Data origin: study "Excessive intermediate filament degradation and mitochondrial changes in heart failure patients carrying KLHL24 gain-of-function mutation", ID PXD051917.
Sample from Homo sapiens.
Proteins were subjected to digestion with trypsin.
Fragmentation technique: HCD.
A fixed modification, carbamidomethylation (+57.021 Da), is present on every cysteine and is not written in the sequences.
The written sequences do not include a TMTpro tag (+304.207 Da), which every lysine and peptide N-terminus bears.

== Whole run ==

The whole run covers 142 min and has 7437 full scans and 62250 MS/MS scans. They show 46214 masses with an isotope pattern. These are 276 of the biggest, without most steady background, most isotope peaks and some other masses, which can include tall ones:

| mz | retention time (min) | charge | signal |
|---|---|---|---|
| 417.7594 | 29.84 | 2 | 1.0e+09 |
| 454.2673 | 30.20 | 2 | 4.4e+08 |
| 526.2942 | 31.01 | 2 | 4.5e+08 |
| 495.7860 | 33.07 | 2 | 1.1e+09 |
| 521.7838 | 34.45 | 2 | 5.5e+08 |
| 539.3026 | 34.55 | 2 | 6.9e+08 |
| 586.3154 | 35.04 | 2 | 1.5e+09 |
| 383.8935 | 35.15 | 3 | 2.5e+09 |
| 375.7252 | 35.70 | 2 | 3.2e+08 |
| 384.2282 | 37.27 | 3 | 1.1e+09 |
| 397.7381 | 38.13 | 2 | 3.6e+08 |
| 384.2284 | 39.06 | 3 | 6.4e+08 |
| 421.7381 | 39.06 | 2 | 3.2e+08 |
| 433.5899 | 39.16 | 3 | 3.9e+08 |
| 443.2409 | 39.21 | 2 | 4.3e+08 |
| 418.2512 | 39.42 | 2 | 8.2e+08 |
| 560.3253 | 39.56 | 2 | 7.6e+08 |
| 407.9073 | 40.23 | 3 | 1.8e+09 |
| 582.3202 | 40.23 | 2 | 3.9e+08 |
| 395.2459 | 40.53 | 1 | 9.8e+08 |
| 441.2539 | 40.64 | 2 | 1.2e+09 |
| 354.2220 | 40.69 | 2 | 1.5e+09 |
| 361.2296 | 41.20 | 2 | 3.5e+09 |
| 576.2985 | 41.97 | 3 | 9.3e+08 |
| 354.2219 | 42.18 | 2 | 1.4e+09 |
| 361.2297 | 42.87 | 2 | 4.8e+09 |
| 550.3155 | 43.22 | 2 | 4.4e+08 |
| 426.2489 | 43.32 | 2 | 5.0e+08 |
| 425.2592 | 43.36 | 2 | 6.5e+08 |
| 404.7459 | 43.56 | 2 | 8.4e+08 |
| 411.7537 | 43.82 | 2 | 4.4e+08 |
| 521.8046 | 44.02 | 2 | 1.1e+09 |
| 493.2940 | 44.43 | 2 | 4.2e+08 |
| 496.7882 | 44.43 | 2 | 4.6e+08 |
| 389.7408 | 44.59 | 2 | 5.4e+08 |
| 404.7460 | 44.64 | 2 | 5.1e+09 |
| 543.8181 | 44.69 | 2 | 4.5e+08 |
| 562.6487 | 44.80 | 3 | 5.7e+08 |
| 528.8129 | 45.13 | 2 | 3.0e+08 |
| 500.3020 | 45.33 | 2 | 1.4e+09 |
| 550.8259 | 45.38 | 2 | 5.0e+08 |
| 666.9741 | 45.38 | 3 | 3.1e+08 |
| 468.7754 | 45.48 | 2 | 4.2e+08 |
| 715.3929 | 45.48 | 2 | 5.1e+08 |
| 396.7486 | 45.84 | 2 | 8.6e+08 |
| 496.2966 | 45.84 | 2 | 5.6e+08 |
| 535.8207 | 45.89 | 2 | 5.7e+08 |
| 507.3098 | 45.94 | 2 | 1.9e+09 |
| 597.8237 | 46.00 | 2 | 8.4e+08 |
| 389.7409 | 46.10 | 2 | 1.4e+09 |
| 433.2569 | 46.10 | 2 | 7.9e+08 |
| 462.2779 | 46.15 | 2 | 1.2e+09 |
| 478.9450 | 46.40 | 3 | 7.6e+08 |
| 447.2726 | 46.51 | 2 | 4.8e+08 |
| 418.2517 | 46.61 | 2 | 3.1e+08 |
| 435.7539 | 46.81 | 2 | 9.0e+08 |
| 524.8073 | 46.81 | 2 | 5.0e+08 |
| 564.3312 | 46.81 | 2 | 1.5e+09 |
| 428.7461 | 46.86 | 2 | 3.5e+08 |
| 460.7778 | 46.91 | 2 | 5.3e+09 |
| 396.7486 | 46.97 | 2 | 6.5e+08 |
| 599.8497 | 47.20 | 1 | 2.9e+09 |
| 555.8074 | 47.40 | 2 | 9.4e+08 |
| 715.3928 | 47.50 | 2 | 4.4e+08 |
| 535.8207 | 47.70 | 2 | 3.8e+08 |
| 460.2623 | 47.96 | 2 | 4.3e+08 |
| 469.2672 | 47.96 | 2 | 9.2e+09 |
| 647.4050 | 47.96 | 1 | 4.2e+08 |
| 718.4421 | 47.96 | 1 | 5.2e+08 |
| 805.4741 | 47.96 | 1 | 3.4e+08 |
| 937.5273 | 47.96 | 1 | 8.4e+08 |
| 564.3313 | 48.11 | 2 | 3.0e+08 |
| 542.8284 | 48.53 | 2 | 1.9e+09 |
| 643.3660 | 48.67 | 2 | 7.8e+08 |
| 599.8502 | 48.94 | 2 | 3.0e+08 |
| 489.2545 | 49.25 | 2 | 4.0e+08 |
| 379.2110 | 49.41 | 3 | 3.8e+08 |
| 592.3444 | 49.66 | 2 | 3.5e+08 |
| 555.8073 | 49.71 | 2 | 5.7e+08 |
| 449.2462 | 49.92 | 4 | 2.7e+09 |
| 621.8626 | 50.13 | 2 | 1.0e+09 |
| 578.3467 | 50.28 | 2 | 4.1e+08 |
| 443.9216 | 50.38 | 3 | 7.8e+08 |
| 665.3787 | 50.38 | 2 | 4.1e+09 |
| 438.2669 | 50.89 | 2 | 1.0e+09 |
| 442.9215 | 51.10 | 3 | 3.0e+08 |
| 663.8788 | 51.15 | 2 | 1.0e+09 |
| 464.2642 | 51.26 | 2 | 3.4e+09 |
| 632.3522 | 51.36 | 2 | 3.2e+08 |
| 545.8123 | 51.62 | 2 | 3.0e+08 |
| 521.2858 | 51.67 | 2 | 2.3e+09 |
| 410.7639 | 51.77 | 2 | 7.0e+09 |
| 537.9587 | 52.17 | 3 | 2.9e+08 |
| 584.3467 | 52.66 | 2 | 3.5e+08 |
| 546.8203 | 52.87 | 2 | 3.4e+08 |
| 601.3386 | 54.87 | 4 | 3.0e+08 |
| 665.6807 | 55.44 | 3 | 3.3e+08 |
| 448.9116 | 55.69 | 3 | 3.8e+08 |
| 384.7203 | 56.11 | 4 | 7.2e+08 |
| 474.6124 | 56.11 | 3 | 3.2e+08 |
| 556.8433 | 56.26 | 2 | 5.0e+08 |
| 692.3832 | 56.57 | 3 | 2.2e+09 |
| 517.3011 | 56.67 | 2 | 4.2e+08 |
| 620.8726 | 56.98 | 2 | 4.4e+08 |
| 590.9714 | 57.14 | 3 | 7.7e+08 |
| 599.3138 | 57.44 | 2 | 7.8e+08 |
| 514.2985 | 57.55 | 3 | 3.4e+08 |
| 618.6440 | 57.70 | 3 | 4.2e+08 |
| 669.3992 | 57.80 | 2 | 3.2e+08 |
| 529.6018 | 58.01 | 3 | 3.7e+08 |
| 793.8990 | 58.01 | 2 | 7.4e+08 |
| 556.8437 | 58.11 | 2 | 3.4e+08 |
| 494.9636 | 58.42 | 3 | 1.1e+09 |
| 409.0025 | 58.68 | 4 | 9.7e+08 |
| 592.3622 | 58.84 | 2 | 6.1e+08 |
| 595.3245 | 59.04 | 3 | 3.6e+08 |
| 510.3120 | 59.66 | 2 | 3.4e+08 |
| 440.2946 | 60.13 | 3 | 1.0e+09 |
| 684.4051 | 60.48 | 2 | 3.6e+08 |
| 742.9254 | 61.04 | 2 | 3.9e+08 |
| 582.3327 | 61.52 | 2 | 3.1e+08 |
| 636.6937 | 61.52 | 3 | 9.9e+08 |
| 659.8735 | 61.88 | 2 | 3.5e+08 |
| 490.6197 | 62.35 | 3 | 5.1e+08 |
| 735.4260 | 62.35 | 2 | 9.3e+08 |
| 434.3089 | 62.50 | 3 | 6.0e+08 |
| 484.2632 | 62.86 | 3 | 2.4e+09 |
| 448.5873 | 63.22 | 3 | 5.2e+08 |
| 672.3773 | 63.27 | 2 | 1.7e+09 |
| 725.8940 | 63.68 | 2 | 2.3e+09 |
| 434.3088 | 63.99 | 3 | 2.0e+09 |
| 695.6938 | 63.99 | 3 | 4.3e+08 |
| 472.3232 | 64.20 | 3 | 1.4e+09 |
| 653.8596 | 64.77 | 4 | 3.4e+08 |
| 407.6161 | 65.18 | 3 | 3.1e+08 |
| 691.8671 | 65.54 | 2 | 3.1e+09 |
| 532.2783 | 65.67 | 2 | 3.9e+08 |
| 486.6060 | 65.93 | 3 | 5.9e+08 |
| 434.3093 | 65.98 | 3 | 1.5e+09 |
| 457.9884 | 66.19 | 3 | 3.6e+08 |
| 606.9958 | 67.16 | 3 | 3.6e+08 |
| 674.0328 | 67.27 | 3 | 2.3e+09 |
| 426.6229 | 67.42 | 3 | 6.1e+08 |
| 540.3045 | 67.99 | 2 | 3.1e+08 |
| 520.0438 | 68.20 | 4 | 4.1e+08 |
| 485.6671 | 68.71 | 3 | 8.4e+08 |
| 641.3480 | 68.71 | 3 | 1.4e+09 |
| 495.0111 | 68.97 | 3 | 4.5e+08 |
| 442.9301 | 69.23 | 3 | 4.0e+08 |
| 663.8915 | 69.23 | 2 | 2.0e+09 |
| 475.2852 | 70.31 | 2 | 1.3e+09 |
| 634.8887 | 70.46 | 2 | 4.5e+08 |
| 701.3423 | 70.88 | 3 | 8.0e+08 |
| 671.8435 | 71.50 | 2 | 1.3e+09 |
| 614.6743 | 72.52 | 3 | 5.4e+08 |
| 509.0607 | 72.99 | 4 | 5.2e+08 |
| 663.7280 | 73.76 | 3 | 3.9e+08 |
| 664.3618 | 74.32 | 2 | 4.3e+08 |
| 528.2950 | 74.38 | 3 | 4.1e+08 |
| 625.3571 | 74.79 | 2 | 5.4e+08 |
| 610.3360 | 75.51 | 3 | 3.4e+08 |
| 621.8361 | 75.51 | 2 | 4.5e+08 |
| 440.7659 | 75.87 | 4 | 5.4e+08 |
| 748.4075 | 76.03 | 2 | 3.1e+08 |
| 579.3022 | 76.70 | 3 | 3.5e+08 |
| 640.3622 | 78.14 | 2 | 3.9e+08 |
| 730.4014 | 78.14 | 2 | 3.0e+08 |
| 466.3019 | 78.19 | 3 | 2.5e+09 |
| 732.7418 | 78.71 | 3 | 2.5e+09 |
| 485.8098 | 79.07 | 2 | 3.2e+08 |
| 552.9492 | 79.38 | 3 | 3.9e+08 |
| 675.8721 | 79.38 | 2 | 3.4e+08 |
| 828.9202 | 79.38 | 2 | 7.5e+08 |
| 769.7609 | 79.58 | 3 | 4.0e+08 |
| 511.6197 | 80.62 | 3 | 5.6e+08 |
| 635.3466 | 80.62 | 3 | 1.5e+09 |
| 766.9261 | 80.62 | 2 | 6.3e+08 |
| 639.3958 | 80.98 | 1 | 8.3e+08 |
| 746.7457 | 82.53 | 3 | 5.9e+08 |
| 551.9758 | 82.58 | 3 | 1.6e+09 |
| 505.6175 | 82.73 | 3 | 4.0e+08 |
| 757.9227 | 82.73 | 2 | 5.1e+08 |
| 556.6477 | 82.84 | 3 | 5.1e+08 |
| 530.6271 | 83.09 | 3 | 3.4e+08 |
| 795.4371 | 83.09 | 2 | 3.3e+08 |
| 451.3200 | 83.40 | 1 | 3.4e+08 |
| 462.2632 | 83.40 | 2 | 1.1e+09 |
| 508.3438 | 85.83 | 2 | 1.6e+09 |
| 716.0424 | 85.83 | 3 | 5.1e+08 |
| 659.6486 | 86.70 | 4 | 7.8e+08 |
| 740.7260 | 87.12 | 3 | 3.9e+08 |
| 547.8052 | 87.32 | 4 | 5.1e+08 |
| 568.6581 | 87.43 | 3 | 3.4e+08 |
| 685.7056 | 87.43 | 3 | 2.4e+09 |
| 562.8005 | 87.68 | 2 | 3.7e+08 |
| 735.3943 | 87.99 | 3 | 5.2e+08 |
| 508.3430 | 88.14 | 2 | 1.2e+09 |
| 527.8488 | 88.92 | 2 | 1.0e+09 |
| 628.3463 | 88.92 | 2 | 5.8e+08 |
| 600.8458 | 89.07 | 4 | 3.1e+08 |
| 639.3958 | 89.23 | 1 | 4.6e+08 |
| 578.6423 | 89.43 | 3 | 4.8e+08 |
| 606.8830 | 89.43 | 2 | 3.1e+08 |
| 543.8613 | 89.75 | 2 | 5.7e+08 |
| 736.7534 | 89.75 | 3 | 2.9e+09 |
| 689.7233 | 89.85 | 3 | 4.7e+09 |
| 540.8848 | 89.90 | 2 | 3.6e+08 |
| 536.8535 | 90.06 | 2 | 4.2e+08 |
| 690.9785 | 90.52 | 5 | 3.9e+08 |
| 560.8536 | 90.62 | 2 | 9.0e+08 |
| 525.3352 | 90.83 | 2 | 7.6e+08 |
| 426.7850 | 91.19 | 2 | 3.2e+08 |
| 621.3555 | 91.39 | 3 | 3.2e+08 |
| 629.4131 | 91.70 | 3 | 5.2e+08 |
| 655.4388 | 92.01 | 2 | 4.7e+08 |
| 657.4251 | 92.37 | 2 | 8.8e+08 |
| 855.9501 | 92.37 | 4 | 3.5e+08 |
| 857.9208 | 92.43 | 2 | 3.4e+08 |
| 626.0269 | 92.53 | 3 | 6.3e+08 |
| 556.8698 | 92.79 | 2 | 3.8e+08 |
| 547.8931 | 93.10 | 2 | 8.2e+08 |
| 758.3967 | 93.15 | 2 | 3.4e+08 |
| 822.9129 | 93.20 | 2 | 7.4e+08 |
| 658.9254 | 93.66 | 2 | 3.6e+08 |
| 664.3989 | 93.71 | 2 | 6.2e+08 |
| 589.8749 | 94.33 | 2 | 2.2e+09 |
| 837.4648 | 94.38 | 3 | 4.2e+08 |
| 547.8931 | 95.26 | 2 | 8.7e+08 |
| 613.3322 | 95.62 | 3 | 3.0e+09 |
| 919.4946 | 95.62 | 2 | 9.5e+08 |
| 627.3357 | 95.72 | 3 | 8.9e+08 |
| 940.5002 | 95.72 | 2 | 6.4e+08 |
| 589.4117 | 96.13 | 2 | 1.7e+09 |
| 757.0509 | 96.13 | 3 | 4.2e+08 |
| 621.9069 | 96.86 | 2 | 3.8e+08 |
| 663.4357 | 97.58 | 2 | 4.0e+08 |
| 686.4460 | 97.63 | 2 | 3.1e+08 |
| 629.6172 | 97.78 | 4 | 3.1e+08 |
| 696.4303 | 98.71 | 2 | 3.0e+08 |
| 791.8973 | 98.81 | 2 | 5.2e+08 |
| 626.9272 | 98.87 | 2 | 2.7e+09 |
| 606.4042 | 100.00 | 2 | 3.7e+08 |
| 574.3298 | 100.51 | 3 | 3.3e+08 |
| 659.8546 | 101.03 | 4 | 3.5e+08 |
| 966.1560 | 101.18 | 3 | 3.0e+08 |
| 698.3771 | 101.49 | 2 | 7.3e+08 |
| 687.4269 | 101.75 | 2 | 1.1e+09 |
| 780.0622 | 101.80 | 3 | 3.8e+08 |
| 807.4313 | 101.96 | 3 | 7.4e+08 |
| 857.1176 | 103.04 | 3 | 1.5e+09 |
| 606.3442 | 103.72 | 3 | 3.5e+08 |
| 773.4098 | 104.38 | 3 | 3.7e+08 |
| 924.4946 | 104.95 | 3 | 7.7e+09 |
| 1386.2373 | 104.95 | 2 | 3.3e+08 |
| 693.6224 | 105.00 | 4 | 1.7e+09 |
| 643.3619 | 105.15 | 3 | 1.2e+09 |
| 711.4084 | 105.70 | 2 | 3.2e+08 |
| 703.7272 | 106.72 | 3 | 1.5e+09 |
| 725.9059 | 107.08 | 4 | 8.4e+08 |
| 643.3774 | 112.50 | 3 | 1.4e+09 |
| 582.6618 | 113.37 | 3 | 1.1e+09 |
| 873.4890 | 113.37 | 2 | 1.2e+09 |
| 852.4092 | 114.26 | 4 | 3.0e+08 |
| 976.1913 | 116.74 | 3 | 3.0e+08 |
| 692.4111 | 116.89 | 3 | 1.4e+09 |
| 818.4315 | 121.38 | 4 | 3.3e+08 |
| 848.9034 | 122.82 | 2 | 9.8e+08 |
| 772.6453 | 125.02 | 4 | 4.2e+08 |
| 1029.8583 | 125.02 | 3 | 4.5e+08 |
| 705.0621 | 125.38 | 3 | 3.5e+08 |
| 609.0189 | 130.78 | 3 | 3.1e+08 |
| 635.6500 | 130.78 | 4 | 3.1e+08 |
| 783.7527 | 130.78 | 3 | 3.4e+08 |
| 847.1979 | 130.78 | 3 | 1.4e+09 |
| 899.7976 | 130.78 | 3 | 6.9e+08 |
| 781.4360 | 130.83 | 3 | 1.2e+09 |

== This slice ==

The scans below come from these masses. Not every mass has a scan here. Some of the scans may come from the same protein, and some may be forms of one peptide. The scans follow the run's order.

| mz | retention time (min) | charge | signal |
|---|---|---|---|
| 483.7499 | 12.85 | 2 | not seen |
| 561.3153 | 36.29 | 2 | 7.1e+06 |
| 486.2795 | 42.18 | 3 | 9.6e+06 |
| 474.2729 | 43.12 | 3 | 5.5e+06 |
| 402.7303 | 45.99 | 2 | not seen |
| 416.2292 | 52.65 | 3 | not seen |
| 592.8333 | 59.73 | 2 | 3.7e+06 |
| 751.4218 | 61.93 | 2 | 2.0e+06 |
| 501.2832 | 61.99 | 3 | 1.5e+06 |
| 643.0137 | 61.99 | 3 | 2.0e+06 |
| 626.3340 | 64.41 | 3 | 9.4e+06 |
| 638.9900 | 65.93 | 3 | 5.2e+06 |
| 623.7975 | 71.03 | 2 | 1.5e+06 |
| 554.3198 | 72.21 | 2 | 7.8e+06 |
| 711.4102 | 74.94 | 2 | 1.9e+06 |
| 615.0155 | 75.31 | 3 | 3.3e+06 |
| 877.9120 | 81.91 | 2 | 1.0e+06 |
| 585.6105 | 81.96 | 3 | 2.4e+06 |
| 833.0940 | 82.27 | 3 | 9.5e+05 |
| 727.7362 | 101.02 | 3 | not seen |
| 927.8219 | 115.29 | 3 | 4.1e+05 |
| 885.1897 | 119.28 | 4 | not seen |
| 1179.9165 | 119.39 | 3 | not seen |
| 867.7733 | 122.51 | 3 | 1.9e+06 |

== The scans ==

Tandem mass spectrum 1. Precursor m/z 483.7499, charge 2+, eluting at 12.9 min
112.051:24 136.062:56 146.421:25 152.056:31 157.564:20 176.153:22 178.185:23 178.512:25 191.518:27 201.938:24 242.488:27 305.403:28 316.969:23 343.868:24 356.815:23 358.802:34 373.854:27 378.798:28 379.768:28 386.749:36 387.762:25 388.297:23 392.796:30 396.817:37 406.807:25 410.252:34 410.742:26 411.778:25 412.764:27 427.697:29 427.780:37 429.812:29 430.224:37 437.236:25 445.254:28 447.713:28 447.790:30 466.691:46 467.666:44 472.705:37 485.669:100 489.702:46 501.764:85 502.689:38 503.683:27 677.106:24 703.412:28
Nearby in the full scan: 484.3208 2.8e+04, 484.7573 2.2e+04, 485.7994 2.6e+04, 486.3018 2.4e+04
Fragment ions: none
Peptide call: unidentified

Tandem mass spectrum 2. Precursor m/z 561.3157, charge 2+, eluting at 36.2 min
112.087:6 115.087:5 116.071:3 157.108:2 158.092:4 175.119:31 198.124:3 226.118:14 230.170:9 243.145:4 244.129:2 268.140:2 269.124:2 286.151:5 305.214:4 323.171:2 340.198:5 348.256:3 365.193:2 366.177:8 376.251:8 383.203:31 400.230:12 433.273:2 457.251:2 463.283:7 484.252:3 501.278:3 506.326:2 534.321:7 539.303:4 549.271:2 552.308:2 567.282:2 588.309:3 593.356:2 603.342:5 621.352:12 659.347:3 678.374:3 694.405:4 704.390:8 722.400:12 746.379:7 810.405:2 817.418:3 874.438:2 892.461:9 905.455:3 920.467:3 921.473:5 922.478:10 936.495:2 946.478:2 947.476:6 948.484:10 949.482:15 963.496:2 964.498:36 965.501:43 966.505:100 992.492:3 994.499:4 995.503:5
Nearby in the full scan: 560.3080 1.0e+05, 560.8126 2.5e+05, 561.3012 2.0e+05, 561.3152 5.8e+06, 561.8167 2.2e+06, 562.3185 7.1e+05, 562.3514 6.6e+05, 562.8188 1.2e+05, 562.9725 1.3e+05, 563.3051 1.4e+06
Fragment ions: 175.12 (y1); 400.23 (y3); 501.28 (y4); 588.31 (y5); 659.35 (y6); 746.38 (y7); 376.25 (b1); 463.28 (b2); 534.32 (b3); 621.35 (b4); 722.40 (b5); 157.11 (y1-18); 158.09 (y1-17); 286.15 (y2-17); 383.20 (y3-17); 484.25 (y4-17); 603.34 (b4-18); 704.39 (b5-18); 348.26 (a1); 506.33 (a3); 593.36 (a4); 694.41 (a5); 552.31 (precursor-18^2+); 112.09 (imm. R-17); 305.21 (intact tag)
Peptide call: ASASTPQR 99%
Source protein: Tyrosine-protein kinase transmembrane receptor ROR2 (ROR2, Q01974)

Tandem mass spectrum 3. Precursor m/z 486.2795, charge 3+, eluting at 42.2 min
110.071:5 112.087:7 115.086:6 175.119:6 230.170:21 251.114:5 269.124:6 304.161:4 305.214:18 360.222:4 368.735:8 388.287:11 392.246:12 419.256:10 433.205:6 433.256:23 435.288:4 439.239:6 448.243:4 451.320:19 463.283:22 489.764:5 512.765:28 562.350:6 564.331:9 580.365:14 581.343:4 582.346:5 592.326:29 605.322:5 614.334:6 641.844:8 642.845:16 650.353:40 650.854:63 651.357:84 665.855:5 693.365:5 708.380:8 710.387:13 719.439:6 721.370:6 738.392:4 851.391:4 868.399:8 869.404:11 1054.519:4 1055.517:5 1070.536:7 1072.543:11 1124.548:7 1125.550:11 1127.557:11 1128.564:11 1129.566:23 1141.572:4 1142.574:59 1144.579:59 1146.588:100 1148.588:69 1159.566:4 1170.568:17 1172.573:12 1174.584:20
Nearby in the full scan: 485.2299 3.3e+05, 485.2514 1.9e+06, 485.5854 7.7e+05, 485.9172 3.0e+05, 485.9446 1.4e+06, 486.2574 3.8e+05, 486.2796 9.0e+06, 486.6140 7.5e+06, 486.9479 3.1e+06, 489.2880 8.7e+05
Fragment ions: 451.32 (y1); 580.37 (y2); 368.74 (y3^2+); 433.26 (y4^2+); 392.25 (b1); 463.28 (b2); 592.33 (b3); 721.37 (b4); 439.24 (b5^2+); 562.35 (y2-18); 719.44 (y3-17); 360.22 (y3-17^2+); 435.29 (a2); 564.33 (a3); 112.09 (imm. R-17); 305.21 (intact tag)
Peptide call: SAEEREK 99%
Source protein: T-complex protein 1 subunit zeta (CCT6A, P40227)

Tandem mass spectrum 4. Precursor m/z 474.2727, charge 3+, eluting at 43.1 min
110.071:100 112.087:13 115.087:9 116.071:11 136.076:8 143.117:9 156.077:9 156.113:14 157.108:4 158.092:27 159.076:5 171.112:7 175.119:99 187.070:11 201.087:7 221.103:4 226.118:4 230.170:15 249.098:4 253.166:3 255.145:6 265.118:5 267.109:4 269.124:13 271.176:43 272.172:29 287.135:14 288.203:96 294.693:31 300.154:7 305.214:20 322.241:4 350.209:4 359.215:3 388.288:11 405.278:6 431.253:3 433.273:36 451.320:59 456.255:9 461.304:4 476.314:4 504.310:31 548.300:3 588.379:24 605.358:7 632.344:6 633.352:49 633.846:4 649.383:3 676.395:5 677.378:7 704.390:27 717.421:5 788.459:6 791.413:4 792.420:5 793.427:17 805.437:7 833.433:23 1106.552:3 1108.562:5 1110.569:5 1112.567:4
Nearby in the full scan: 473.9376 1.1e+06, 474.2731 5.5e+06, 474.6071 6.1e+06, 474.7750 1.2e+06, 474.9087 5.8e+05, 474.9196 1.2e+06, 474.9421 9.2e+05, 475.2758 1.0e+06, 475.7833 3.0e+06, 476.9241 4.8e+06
Fragment ions: 451.32 (y1); 588.38 (y2); 294.69 (y2^2+); 717.42 (y3); 359.22 (y3^2+); 788.46 (y4); 433.27 (b1); 504.31 (b2); 633.35 (b3); 704.39 (b4); 833.43 (b5); 350.21 (y3-18^2+); 405.28 (a1); 476.31 (a2); 605.36 (a3); 676.40 (a4); 805.44 (a5); 201.09 (internal AE); 249.10 (internal EH-18); 267.11 (internal EH); 110.07 (imm. H); 305.21 (intact tag)
Peptide call: QAEAEHK 99%
Source protein: Catechol O-methyltransferase domain-containing protein 1 (COMTD1, Q86VU5)

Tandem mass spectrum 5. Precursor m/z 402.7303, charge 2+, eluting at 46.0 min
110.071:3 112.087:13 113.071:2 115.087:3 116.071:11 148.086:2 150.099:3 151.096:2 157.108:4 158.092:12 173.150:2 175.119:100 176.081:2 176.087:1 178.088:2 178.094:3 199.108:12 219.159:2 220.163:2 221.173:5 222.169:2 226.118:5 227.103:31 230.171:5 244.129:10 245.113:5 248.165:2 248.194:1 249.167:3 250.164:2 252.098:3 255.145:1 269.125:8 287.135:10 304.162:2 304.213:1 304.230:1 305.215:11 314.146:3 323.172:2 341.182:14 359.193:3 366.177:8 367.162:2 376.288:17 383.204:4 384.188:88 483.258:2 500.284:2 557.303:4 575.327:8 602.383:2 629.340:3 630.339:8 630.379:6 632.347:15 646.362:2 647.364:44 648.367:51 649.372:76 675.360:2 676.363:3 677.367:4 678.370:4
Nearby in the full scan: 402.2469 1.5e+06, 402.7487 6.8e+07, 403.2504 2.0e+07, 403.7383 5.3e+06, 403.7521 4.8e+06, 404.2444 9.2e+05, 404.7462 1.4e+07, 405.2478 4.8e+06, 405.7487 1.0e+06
Fragment ions: none
Peptide call: no peptide assigned

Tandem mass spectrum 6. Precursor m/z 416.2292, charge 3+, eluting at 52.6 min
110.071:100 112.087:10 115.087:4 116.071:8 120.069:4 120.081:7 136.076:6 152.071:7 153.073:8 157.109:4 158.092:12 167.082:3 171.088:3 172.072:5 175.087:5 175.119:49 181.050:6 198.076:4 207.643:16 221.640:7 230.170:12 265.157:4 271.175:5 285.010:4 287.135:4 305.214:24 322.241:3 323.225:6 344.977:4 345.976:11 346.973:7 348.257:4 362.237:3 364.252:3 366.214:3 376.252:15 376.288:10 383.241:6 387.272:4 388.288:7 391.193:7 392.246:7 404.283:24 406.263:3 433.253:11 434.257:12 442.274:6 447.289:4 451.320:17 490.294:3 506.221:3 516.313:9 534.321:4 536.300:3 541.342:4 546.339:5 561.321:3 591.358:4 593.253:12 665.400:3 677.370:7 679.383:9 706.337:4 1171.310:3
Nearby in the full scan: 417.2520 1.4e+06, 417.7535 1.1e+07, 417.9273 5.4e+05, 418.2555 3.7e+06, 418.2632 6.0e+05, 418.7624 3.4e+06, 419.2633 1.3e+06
Fragment ions: 175.12 (y1); 391.19 (y3); 506.22 (y4); 593.25 (y5); 706.34 (y6); 404.28 (b1); 541.34 (b2); 271.18 (b2^2+); 157.11 (y1-18); 158.09 (y1-17); 287.14 (y2-17); 376.29 (a1); 110.07 (imm. H); 112.09 (imm. R-17); 305.21 (intact tag)
Peptide call: VHLSDSER 99%
Source protein: Syndecan-2 (SDC2, P34741)

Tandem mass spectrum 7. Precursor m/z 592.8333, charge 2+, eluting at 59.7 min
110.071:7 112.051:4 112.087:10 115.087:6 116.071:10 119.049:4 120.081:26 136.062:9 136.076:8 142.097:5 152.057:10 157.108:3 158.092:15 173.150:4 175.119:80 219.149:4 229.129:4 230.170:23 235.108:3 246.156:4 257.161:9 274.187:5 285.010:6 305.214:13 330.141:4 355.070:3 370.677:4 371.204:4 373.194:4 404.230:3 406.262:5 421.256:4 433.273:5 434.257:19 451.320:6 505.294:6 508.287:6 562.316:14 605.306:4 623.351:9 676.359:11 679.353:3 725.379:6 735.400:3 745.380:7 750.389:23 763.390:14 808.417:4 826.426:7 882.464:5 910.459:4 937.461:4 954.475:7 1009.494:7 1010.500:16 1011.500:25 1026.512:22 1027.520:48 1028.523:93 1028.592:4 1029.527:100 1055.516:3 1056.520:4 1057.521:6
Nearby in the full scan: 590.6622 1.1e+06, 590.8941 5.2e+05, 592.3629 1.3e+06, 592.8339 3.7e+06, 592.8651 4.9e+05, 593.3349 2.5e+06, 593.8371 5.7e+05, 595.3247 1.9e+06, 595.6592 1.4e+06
Fragment ions: 175.12 (y1); 246.16 (y2); 623.35 (y5); 433.27 (b1); 562.32 (b2); 725.38 (b3); 826.43 (b4); 157.11 (y1-18); 158.09 (y1-17); 229.13 (y2-17); 808.42 (b4-18); 112.09 (imm. R-17); 136.08 (imm. Y); 305.21 (intact tag)
Peptide call: QEYTIAR 99%
Source protein: Tyrosine-protein kinase transmembrane receptor ROR2 (ROR2, Q01974)

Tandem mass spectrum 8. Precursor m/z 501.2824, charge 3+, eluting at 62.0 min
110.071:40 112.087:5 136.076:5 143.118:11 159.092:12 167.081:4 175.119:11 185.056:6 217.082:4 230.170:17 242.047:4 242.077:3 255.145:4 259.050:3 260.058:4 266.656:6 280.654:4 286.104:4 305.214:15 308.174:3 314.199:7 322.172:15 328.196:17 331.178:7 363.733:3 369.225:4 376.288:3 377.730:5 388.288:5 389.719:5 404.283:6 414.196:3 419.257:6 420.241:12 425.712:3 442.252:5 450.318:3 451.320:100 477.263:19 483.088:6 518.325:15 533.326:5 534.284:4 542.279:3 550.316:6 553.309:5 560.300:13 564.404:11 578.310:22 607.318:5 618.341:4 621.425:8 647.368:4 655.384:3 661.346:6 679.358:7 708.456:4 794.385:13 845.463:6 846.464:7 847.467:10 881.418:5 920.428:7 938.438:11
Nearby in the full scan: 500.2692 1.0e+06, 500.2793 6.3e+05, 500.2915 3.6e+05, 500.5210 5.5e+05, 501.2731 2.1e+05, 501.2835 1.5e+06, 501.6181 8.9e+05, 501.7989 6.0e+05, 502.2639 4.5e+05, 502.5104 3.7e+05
Fragment ions: 451.32 (y1); 564.40 (y2); 621.43 (y3); 708.46 (y4); 420.24 (b1); 477.26 (b2); 578.31 (b3); 679.36 (b4); 794.39 (b5); 881.42 (b6); 938.44 (b7); 560.30 (b3-18); 661.35 (b4-18); 920.43 (b7-18); 550.32 (a3); 217.08 (internal TD); 305.21 (intact tag)
Peptide call: DGTTDSGIK 99%
Source protein: Pre-mRNA-splicing factor RBM22 (RBM22, Q9NW64)

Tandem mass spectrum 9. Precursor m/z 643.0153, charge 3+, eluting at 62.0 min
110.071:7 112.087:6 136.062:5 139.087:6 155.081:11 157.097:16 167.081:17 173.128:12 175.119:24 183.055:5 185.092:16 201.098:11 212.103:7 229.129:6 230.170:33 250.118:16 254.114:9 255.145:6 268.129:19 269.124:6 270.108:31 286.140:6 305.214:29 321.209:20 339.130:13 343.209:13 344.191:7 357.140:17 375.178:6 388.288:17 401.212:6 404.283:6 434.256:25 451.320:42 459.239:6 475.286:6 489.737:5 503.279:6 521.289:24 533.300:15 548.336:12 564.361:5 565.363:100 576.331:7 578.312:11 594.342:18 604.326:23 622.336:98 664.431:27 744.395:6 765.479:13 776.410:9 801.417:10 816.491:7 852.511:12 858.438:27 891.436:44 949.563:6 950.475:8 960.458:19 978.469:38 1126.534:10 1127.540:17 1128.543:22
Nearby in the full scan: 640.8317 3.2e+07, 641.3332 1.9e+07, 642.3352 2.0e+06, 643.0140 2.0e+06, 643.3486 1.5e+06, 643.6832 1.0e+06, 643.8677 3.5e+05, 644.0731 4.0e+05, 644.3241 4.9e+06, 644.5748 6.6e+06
Fragment ions: 451.32 (y1); 565.36 (y2); 664.43 (y3); 765.48 (y4); 852.51 (y5); 949.56 (y6); 475.29 (y6^2+); 434.26 (b1); 521.29 (b2); 622.34 (b3); 776.41 (b5); 891.44 (b6); 978.47 (b7); 548.34 (y2-17); 503.28 (b2-18); 604.33 (b3-18); 960.46 (b7-18); 594.34 (a3); 950.48 (a7); 155.08 (internal PG); 157.10 (internal SP-28); 167.08 (internal SP-18); 185.09 (internal SP); 268.13 (internal STP-18); 270.11 (internal PGD); 286.14 (internal STP); 357.14 (internal PGDS); 305.21 (intact tag)
Peptide call: ESTPGDSPSTVNK 99%
Source protein: Ubiquitin-associated protein 2 (UBAP2, Q5T6F2)

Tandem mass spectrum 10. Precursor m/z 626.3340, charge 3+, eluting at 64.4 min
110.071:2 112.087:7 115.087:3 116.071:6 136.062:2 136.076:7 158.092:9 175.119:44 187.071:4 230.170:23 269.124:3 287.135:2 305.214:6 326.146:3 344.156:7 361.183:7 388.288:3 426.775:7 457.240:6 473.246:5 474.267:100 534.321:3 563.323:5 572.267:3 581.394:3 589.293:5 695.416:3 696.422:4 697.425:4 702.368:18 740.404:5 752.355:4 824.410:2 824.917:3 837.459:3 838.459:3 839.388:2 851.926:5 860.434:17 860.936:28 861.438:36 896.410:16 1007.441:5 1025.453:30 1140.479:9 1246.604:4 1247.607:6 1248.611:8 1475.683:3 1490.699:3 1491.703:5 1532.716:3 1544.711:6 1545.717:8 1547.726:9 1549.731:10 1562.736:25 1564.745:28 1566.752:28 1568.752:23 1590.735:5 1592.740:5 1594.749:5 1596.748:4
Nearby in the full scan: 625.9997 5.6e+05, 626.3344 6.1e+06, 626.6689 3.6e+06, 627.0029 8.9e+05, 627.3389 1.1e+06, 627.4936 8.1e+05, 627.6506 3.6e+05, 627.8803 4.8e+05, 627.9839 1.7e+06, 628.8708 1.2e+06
Fragment ions: 175.12 (y1); 361.18 (y3); 474.27 (y4); 589.29 (y5); 752.36 (y6); 839.39 (y7); 896.41 (y8); 1025.45 (y9); 1140.48 (y10); 426.78 (b2^2+); 563.32 (b5^2+); 702.37 (b7^2+); 158.09 (y1-17); 287.14 (y2-17); 344.16 (y3-17); 457.24 (y4-17); 572.27 (y5-17); 1007.44 (y9-18); 187.07 (internal EG); 112.09 (imm. R-17); 136.08 (imm. Y); 305.21 (intact tag)
Peptide call: KDEGSYDLGER 99%
Source protein: Syndecan-2 (SDC2, P34741)

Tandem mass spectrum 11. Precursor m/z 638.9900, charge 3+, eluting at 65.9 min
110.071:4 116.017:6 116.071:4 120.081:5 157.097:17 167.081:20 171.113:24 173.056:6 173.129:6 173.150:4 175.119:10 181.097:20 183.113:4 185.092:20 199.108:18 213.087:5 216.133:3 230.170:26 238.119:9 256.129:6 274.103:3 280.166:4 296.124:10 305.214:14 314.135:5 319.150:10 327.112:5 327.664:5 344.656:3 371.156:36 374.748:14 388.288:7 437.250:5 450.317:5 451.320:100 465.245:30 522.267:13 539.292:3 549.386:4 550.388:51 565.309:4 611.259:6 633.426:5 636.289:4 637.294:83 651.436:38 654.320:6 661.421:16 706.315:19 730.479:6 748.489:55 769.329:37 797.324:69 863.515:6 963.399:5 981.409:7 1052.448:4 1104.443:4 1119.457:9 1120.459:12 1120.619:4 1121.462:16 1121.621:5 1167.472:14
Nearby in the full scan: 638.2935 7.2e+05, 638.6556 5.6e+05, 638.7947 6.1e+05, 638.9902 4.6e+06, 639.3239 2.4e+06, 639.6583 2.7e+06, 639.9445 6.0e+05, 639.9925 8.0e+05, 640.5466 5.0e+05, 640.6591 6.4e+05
Fragment ions: 451.32 (y1); 550.39 (y2); 651.44 (y3); 748.49 (y4); 374.75 (y4^2+); 863.52 (y5); 465.25 (b1); 522.27 (b2); 637.29 (b3); 797.32 (b4); 981.41 (b6); 1052.45 (b7); 1167.47 (b8); 633.43 (y3-18); 730.48 (y4-18); 963.40 (b6-18); 437.25 (a1); 769.33 (a4); 157.10 (internal PS-28); 167.08 (internal PS-18); 171.11 (internal PT-28); 173.06 (internal GD); 181.10 (internal PT-18); 185.09 (internal PS); 199.11 (internal PT); 213.09 (internal DP); 238.12 (internal PSA-18); 256.13 (internal PSA); 274.10 (internal SAD); 296.12 (internal DPT-18); 314.14 (internal DPT); 371.16 (internal PSAD); 305.21 (intact tag)
Peptide call: CGDCPSADPTVK 99%
Source protein: Elongator complex protein 1 (ELP1, O95163)

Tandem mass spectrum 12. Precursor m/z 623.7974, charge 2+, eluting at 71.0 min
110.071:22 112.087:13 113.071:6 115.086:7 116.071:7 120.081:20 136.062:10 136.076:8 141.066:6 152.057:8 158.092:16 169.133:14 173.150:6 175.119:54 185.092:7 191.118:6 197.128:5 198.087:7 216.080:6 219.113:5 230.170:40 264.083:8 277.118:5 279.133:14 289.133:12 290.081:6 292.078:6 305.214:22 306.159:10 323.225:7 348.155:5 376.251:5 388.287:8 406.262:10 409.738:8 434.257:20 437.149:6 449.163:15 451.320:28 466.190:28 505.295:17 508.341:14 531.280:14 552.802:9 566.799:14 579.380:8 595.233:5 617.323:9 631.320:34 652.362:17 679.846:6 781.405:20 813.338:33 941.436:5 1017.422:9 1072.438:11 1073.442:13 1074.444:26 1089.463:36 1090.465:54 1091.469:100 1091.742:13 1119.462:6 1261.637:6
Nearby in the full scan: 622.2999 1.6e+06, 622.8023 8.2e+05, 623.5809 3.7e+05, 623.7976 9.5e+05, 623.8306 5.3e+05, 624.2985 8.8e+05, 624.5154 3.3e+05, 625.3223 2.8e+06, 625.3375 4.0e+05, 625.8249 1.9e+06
Fragment ions: 175.12 (y1); 306.16 (y2); 466.19 (y3); 595.23 (y4); 813.34 (y6); 434.26 (b1); 505.30 (b2); 652.36 (b3); 781.41 (b4); 941.44 (b5); 158.09 (y1-17); 289.13 (y2-17); 449.16 (y3-17); 406.26 (a1); 348.16 (internal AFE); 437.15 (internal FEC); 112.09 (imm. R-17); 120.08 (imm. F); 305.21 (intact tag)
Peptide call: EAFECMR 99%
Source protein: Elongator complex protein 1 (ELP1, O95163)

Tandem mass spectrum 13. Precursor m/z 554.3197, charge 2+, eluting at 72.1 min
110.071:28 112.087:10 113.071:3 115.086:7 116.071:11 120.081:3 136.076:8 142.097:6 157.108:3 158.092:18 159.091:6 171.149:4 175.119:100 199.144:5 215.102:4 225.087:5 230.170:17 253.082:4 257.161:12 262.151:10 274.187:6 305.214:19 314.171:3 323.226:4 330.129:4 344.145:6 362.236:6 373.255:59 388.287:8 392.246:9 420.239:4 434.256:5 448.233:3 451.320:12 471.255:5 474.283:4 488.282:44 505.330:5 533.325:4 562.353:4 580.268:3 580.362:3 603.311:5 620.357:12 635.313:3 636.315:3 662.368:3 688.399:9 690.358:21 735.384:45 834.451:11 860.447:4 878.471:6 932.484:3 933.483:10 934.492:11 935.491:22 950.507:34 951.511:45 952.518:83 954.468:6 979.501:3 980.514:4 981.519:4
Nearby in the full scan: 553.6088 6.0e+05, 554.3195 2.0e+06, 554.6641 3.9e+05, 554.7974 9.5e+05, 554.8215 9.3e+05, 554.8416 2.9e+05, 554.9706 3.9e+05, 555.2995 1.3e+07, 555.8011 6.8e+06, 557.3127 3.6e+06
Fragment ions: 175.12 (y1); 274.19 (y2); 373.26 (y3); 488.28 (y4); 603.31 (y5); 392.25 (b1); 505.33 (b2); 620.36 (b3); 735.38 (b4); 834.45 (b5); 157.11 (y1-18); 158.09 (y1-17); 257.16 (y2-17); 471.26 (y4-17); 314.17 (internal DVV); 330.13 (internal DDV); 344.15 (internal IDD); 112.09 (imm. R-17); 305.21 (intact tag)
Peptide call: SIDDVVR 99%
Source protein: Menin (MEN1, O00255)

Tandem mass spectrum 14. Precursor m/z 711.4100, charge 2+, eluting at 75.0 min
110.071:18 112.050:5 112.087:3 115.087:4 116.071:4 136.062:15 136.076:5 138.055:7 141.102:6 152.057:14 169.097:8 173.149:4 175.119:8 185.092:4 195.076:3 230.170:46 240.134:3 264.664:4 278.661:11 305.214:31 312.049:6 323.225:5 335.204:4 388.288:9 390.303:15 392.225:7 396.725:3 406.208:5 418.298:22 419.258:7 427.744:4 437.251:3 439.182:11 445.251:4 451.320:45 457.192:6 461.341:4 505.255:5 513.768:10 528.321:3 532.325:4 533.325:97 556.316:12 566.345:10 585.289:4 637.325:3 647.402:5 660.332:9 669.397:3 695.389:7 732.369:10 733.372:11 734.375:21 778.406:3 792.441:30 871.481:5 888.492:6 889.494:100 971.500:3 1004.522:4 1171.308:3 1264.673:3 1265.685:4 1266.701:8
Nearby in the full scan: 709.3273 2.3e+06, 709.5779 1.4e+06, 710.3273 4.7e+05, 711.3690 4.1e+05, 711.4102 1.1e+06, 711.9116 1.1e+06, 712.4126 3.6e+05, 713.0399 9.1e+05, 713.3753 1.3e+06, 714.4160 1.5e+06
Fragment ions: 451.32 (y1); 566.35 (y2); 695.39 (y3); 792.44 (y4); 396.73 (y4^2+); 889.49 (y5); 445.25 (y5^2+); 1004.52 (y6); 418.30 (b1); 533.33 (b2); 971.50 (b6); 871.48 (y5-18); 390.30 (a1); 439.18 (internal DPPE); 305.21 (intact tag)
Peptide call: LDPPEDK 99%
Source protein: Pre-mRNA-splicing factor RBM22 (RBM22, Q9NW64)

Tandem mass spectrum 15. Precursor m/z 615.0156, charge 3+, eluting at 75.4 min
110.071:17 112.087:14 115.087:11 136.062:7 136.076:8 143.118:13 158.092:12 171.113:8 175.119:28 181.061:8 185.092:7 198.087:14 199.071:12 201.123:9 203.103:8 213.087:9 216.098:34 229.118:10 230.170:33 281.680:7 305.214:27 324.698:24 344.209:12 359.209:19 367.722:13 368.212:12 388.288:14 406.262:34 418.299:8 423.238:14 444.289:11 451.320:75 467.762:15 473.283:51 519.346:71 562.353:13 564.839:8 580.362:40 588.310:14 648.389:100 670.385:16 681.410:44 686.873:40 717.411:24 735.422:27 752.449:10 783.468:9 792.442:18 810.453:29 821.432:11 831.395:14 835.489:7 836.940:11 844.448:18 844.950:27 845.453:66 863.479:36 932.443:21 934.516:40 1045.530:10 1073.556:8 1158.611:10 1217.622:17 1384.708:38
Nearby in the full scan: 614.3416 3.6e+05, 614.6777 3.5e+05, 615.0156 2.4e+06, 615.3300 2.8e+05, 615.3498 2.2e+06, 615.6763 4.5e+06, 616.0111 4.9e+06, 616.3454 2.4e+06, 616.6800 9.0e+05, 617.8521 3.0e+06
Fragment ions: 451.32 (y1); 580.36 (y2); 681.41 (y3); 810.45 (y4); 406.26 (b1); 519.35 (b2); 648.39 (b3); 735.42 (b4); 863.48 (b5); 934.52 (b6); 562.35 (y2-18); 281.68 (y2-18^2+); 792.44 (y4-18); 717.41 (b4-18); 835.49 (a5); 143.12 (internal AV-28); 171.11 (internal AV); 198.09 (internal SQ-18); 201.12 (internal VE-28); 216.10 (internal SQ); 229.12 (internal VE); 305.21 (intact tag)
Peptide call: TLESQAVETEK 99%
Source protein: Notchless protein homolog 1 (NLE1, Q9NVX2)

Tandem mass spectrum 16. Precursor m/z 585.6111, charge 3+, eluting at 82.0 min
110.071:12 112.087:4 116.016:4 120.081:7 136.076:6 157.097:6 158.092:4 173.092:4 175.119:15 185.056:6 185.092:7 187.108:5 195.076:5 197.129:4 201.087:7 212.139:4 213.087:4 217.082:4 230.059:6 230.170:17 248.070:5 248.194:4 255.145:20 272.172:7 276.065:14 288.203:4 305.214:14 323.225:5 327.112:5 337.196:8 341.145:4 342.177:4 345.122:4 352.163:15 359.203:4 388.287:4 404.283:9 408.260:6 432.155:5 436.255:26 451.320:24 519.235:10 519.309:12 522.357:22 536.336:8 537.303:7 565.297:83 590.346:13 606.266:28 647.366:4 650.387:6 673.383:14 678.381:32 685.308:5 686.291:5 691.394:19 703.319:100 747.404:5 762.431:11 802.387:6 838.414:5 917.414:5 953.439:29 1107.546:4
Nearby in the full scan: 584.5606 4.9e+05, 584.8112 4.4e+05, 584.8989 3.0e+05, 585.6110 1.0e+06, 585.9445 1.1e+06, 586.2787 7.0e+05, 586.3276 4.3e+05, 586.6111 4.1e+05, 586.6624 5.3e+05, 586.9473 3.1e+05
Fragment ions: 175.12 (y1); 272.17 (y2); 359.20 (y3); 519.24 (y4); 606.27 (y5); 703.32 (y6); 352.16 (y6^2+); 802.39 (y7); 917.41 (y8); 436.26 (b1); 565.30 (b2); 678.38 (b3); 838.41 (b4); 953.44 (b5); 158.09 (y1-17); 255.15 (y2-17); 342.18 (y3-17); 685.31 (y6-18); 686.29 (y6-17); 408.26 (a1); 537.30 (a2); 650.39 (a3); 157.10 (internal PS-28); 185.09 (internal PS); 197.13 (internal VP); 230.06 (internal SC-18); 248.07 (internal SC); 276.07 (internal CD); 327.11 (internal PSC-18); 345.12 (internal PSC); 432.16 (internal PSCS); 112.09 (imm. R-17); 305.21 (intact tag)
Peptide call: MELCDVPSCSPR 99%
Source protein: Tyrosine-protein kinase transmembrane receptor ROR2 (ROR2, Q01974)

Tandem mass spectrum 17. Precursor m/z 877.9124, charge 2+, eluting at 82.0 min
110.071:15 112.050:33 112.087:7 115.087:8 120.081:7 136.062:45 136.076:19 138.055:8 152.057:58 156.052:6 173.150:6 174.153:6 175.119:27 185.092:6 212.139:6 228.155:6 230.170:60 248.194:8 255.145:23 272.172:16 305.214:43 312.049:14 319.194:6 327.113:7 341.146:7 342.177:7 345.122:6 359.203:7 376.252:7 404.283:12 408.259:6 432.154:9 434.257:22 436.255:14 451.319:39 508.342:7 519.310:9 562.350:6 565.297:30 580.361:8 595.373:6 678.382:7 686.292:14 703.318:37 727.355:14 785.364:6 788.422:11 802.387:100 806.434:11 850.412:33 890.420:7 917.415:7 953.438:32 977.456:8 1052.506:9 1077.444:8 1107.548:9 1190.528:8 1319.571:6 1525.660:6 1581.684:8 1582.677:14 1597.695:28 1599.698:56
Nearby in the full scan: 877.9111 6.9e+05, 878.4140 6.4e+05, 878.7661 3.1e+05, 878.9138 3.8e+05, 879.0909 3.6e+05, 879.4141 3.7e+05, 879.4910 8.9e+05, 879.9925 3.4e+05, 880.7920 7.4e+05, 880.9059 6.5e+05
The same neutral mass as scan 16, at another charge and at about the same time. The peaks in common include scan 16's b3, b5, y1, y2, y3, y6, y7 and y8.
Fragment ions: 175.12 (y1); 272.17 (y2); 359.20 (y3); 703.32 (y6); 802.39 (y7); 917.42 (y8); 1077.44 (y9); 1190.53 (y10); 1319.57 (y11); 436.26 (b1); 565.30 (b2); 678.38 (b3); 953.44 (b5); 1052.51 (b6); 255.15 (y2-17); 342.18 (y3-17); 686.29 (y6-17); 785.36 (y7-17); 408.26 (a1); 327.11 (internal PSC-18); 345.12 (internal PSC); 432.15 (internal PSCS); 112.09 (imm. R-17); 305.21 (intact tag)
Peptide call: MELCDVPSCSPR 99%
Source protein: Tyrosine-protein kinase transmembrane receptor ROR2 (ROR2, Q01974)

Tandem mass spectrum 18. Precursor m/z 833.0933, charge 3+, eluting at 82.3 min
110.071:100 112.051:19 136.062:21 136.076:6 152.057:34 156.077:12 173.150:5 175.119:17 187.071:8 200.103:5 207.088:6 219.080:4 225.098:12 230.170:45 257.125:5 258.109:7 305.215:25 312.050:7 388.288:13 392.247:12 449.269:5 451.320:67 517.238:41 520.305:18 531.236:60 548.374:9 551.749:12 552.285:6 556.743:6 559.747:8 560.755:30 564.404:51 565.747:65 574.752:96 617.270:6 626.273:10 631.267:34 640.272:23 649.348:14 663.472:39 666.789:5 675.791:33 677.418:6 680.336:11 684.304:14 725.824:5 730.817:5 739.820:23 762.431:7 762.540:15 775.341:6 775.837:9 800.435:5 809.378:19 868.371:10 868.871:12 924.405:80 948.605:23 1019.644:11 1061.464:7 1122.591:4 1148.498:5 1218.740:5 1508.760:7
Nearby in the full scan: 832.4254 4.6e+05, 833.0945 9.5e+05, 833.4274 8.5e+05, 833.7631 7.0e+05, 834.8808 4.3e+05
Fragment ions: 451.32 (y1); 564.40 (y2); 663.47 (y3); 762.54 (y4); 948.61 (y6); 1019.64 (y7); 1218.74 (y9); 392.25 (b1); 449.27 (b2); 520.31 (b3); 680.34 (b4); 809.38 (b5); 924.41 (b6); 1061.46 (b7); 531.24 (b7^2+); 1148.50 (b8); 574.75 (b8^2+); 640.27 (b9^2+); 675.79 (b10^2+); 739.82 (b11^2+); 775.34 (b12^2+); 868.37 (b14^2+); 565.75 (b8-18^2+); 631.27 (b9-18^2+); 666.79 (b10-18^2+); 730.82 (b11-18^2+); 187.07 (internal GE); 200.10 (internal AQ); 207.09 (internal HS-18); 219.08 (internal SM); 225.10 (internal HS); 257.13 (internal QAG); 258.11 (internal AGE); 110.07 (imm. H); 305.22 (intact tag); 775.84 (b12^2+ M+1); 868.87 (b14^2+ M+1)
Peptide call: SGACEDHSMAQAGEVVLK 99%
Source protein: Copper-transporting ATPase 1 (ATP7A, Q04656)

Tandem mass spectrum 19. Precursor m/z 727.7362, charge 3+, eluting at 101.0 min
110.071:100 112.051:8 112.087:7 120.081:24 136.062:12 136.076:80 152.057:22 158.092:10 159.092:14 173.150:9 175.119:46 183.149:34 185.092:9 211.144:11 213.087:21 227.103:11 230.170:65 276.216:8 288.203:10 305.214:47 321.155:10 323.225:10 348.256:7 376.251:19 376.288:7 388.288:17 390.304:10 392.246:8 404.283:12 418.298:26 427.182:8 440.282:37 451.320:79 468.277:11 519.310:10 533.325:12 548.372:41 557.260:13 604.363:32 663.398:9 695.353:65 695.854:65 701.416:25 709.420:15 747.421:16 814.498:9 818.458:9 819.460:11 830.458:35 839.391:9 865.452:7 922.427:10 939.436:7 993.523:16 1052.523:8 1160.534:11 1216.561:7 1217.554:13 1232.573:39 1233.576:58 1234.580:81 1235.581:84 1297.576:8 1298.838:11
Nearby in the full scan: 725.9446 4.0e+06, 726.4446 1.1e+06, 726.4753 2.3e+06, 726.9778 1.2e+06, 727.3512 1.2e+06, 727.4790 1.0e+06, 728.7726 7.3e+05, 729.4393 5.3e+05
Fragment ions: 451.32 (y1); 548.37 (y2); 663.40 (y3); 865.45 (y5); 404.28 (b1); 533.33 (b2); 604.36 (b3); 701.42 (b4); 830.46 (b5); 993.52 (b6); 376.29 (a1); 427.18 (internal EAPE); 136.08 (imm. Y); 305.21 (intact tag)
Peptide call: VEAPEYIPISDDPK 99%
Source protein: Lysine-rich nucleolar protein 1 (KNOP1, Q1ED39)

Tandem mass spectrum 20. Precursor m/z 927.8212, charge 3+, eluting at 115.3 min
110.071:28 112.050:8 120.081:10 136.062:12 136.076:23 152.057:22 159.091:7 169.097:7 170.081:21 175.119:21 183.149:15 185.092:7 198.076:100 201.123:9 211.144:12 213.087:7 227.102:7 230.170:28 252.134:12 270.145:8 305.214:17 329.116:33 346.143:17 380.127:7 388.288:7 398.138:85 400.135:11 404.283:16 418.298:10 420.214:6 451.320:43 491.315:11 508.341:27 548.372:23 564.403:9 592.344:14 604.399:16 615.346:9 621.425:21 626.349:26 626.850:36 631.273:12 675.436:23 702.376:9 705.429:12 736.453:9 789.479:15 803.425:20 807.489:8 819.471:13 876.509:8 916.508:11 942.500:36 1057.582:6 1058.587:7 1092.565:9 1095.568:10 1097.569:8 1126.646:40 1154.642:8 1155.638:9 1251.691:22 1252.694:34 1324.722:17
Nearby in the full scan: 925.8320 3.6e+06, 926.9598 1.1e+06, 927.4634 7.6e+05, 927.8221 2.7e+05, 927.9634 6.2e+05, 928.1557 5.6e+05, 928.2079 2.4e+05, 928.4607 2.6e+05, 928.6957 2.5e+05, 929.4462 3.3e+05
Fragment ions: 175.12 (y1); 615.35 (y5); 702.38 (y6); 803.43 (y7); 916.51 (y8); 1126.65 (y10); 404.28 (b1); 491.32 (b2); 604.40 (b3); 675.44 (b4); 789.48 (b5); 876.51 (b6); 136.08 (imm. Y); 305.21 (intact tag)
Peptide call: VSLANSN[Deamidated]GTVEYDPLLTSPETLR 90%
Source protein: Copper-transporting ATPase 1 (ATP7A, Q04656)

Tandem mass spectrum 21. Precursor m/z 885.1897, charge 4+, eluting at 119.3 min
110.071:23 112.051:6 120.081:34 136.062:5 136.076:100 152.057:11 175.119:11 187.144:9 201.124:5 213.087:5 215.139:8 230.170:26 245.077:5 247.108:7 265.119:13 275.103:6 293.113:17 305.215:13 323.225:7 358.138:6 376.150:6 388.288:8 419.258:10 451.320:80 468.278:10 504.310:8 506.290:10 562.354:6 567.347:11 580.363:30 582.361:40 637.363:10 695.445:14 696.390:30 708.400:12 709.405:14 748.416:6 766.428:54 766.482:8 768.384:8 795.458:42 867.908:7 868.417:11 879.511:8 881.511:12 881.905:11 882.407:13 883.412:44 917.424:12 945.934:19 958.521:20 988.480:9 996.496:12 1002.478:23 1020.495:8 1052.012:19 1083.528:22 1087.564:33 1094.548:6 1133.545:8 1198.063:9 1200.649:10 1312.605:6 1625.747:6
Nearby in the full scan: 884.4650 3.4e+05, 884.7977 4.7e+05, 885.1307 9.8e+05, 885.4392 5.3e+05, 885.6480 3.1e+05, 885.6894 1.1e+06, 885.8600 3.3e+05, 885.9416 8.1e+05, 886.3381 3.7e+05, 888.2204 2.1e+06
Fragment ions: 451.32 (y1); 580.36 (y2); 709.41 (y3); 766.43 (y4); 879.51 (y5); 419.26 (b1); 506.29 (b2); 768.38 (b4); 883.41 (b5); 996.50 (b6); 1083.53 (b7); 1625.75 (b12); 881.91 (b13^2+); 917.42 (b14^2+); 945.93 (b15^2+); 1002.48 (b16^2+); 1052.01 (b17^2+); 1133.55 (b18^2+); 1198.06 (b19^2+); 562.35 (y2-18); 748.42 (y4-18); 187.14 (internal TL-28); 201.12 (internal LS); 213.09 (internal PD); 215.14 (internal TL); 247.11 (internal YT-18); 265.12 (internal YT); 275.10 (internal YE-18); 293.11 (internal YE); 110.07 (imm. H); 120.08 (imm. F); 136.08 (imm. Y); 305.22 (intact tag); 882.41 (b13^2+ M+1)
Peptide call: NSFDDLSPDCLGHAGLVYEYTLGEEK 99%
Source protein: T-complex protein 1 subunit zeta (CCT6A, P40227)

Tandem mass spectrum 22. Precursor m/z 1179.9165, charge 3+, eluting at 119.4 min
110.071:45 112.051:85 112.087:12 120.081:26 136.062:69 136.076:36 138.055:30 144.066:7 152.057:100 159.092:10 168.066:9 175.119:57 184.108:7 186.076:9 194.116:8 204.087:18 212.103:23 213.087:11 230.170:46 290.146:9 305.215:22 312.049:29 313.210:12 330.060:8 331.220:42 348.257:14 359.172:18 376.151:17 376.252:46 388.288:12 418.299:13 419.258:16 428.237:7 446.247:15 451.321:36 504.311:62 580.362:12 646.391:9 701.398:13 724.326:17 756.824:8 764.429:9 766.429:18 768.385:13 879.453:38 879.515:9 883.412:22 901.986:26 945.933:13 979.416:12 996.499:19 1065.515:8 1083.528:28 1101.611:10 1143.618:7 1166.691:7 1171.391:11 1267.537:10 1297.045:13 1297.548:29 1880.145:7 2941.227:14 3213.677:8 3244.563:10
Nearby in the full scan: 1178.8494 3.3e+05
The same neutral mass as scan 21, in a different charge state and at about the same time. Recurring here: scan 21's b5, b6, b7, b15^2+, y1, y2, y4 and y5.
Fragment ions: 451.32 (y1); 580.36 (y2); 766.43 (y4); 879.52 (y5); 1143.62 (y7); 419.26 (b1); 768.39 (b4); 883.41 (b5); 996.50 (b6); 1083.53 (b7); 945.93 (b15^2+); 1065.52 (b7-18); 110.07 (imm. H); 120.08 (imm. F); 136.08 (imm. Y); 305.22 (intact tag)
Peptide call: NSFDDLSPDCLGHAGLVYEYTLGEEK 90%
Source protein: T-complex protein 1 subunit zeta (CCT6A, P40227)

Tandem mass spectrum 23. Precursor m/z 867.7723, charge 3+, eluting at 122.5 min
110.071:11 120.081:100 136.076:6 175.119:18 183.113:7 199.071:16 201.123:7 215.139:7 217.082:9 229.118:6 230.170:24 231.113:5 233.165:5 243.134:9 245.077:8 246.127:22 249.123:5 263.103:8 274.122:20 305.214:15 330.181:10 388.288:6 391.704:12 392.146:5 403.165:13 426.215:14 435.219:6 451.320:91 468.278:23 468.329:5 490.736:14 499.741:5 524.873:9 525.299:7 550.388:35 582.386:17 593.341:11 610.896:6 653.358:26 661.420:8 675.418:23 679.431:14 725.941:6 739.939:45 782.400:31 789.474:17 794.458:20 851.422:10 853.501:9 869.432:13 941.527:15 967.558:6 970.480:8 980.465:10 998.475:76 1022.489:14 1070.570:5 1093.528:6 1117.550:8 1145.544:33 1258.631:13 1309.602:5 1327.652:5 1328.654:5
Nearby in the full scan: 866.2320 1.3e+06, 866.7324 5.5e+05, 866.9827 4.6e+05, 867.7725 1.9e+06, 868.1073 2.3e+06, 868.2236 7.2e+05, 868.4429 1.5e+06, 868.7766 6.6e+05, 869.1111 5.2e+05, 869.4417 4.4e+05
Fragment ions: 451.32 (y1); 550.39 (y2); 679.43 (y3); 794.46 (y4); 941.53 (y5); 1070.57 (y6); 468.28 (b1); 525.30 (b2); 653.36 (b3); 782.40 (b4); 869.43 (b5); 998.48 (b6); 1145.54 (b7); 1258.63 (b8); 661.42 (y3-18); 851.42 (b5-18); 980.47 (b6-18); 970.48 (a6); 1117.55 (a7); 199.07 (internal ES-18); 201.12 (internal EV-28); 215.14 (internal LE-28); 217.08 (internal ES); 229.12 (internal EV); 243.13 (internal LE); 245.08 (internal DE); 246.13 (internal LC-28); 263.10 (internal FD); 274.12 (internal LC); 392.15 (internal EFD); 403.17 (internal CLE); 120.08 (imm. F); 136.08 (imm. Y); 305.21 (intact tag)
Peptide call: YGQESEFLCLEFDEVK 99%
Source protein: COMM domain-containing protein 1 (COMMD1, Q8N668)

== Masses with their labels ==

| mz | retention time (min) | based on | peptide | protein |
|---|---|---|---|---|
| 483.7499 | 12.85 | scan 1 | unknown | - |
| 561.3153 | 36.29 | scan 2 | ASASTPQR | ROR2 |
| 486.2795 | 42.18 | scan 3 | SAEEREK | CCT6A |
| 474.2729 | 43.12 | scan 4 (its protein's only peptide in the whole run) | QAEAEHK | COMTD1 (rests on one peptide) |
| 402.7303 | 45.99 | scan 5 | unknown | - |
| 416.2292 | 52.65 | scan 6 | VHLSDSER | SDC2 |
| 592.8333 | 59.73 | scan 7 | QEYTIAR | ROR2 |
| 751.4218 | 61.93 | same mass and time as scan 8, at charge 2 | DGTTDSGIK | RBM22 |
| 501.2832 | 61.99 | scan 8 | DGTTDSGIK | RBM22 |
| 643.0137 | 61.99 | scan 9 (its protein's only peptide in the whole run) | ESTPGDSPSTVNK | UBAP2 (rests on one peptide) |
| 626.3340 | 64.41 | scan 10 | KDEGSYDLGER | SDC2 |
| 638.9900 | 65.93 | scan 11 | CGDCPSADPTVK | ELP1 |
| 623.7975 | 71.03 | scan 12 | EAFECMR | ELP1 |
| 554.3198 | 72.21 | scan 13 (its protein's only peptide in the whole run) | SIDDVVR | MEN1 (rests on one peptide) |
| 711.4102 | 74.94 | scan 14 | LDPPEDK | RBM22 |
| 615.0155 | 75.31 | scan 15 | TLESQAVETEK | NLE1 |
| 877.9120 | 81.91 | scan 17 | MELCDVPSCSPR | ROR2 |
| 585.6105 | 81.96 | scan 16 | MELCDVPSCSPR | ROR2 |
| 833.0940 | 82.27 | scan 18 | SGACEDHSMAQAGEVVLK | ATP7A |
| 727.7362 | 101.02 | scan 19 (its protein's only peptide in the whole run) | VEAPEYIPISDDPK | KNOP1 (rests on one peptide) |
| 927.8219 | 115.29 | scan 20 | VSLANSN[Deamidated]GTVEYDPLLTSPETLR | ATP7A |
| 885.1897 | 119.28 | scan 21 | NSFDDLSPDCLGHAGLVYEYTLGEEK | CCT6A |
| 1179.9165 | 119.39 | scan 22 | NSFDDLSPDCLGHAGLVYEYTLGEEK | CCT6A |
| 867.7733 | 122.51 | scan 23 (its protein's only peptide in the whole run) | YGQESEFLCLEFDEVK | COMMD1 (rests on one peptide) |

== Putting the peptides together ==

- Scans 2, 7, 16 and 17: 3 peptides of Tyrosine-protein kinase transmembrane receptor ROR2 (ROR2, Q01974). These scans cover residues 266-272, 386-397 and 434-441 of its 943 residues.
- Scans 3, 21 and 22: 2 peptides of T-complex protein 1 subunit zeta (CCT6A, P40227). These scans cover residues 252-258 and 334-359 of its 531 residues.
- Scans 6 and 10: 2 peptides of Syndecan-2 (SDC2, P34741). These scans cover residues 112-119 and 174-184 of its 201 residues.
- Scans 8 and 14: 2 peptides of Pre-mRNA-splicing factor RBM22 (RBM22, Q9NW64). These scans cover residues 223-229 and 316-324 of its 420 residues.
- Scans 11 and 12: 2 peptides of Elongator complex protein 1 (ELP1, O95163). These scans cover residues 453-464 and 740-746 of its 1332 residues.
- Scans 18 and 20: 2 peptides of Copper-transporting ATPase 1 (ATP7A, Q04656). These scans cover residues 157-174 and 410-432 of its 1500 residues.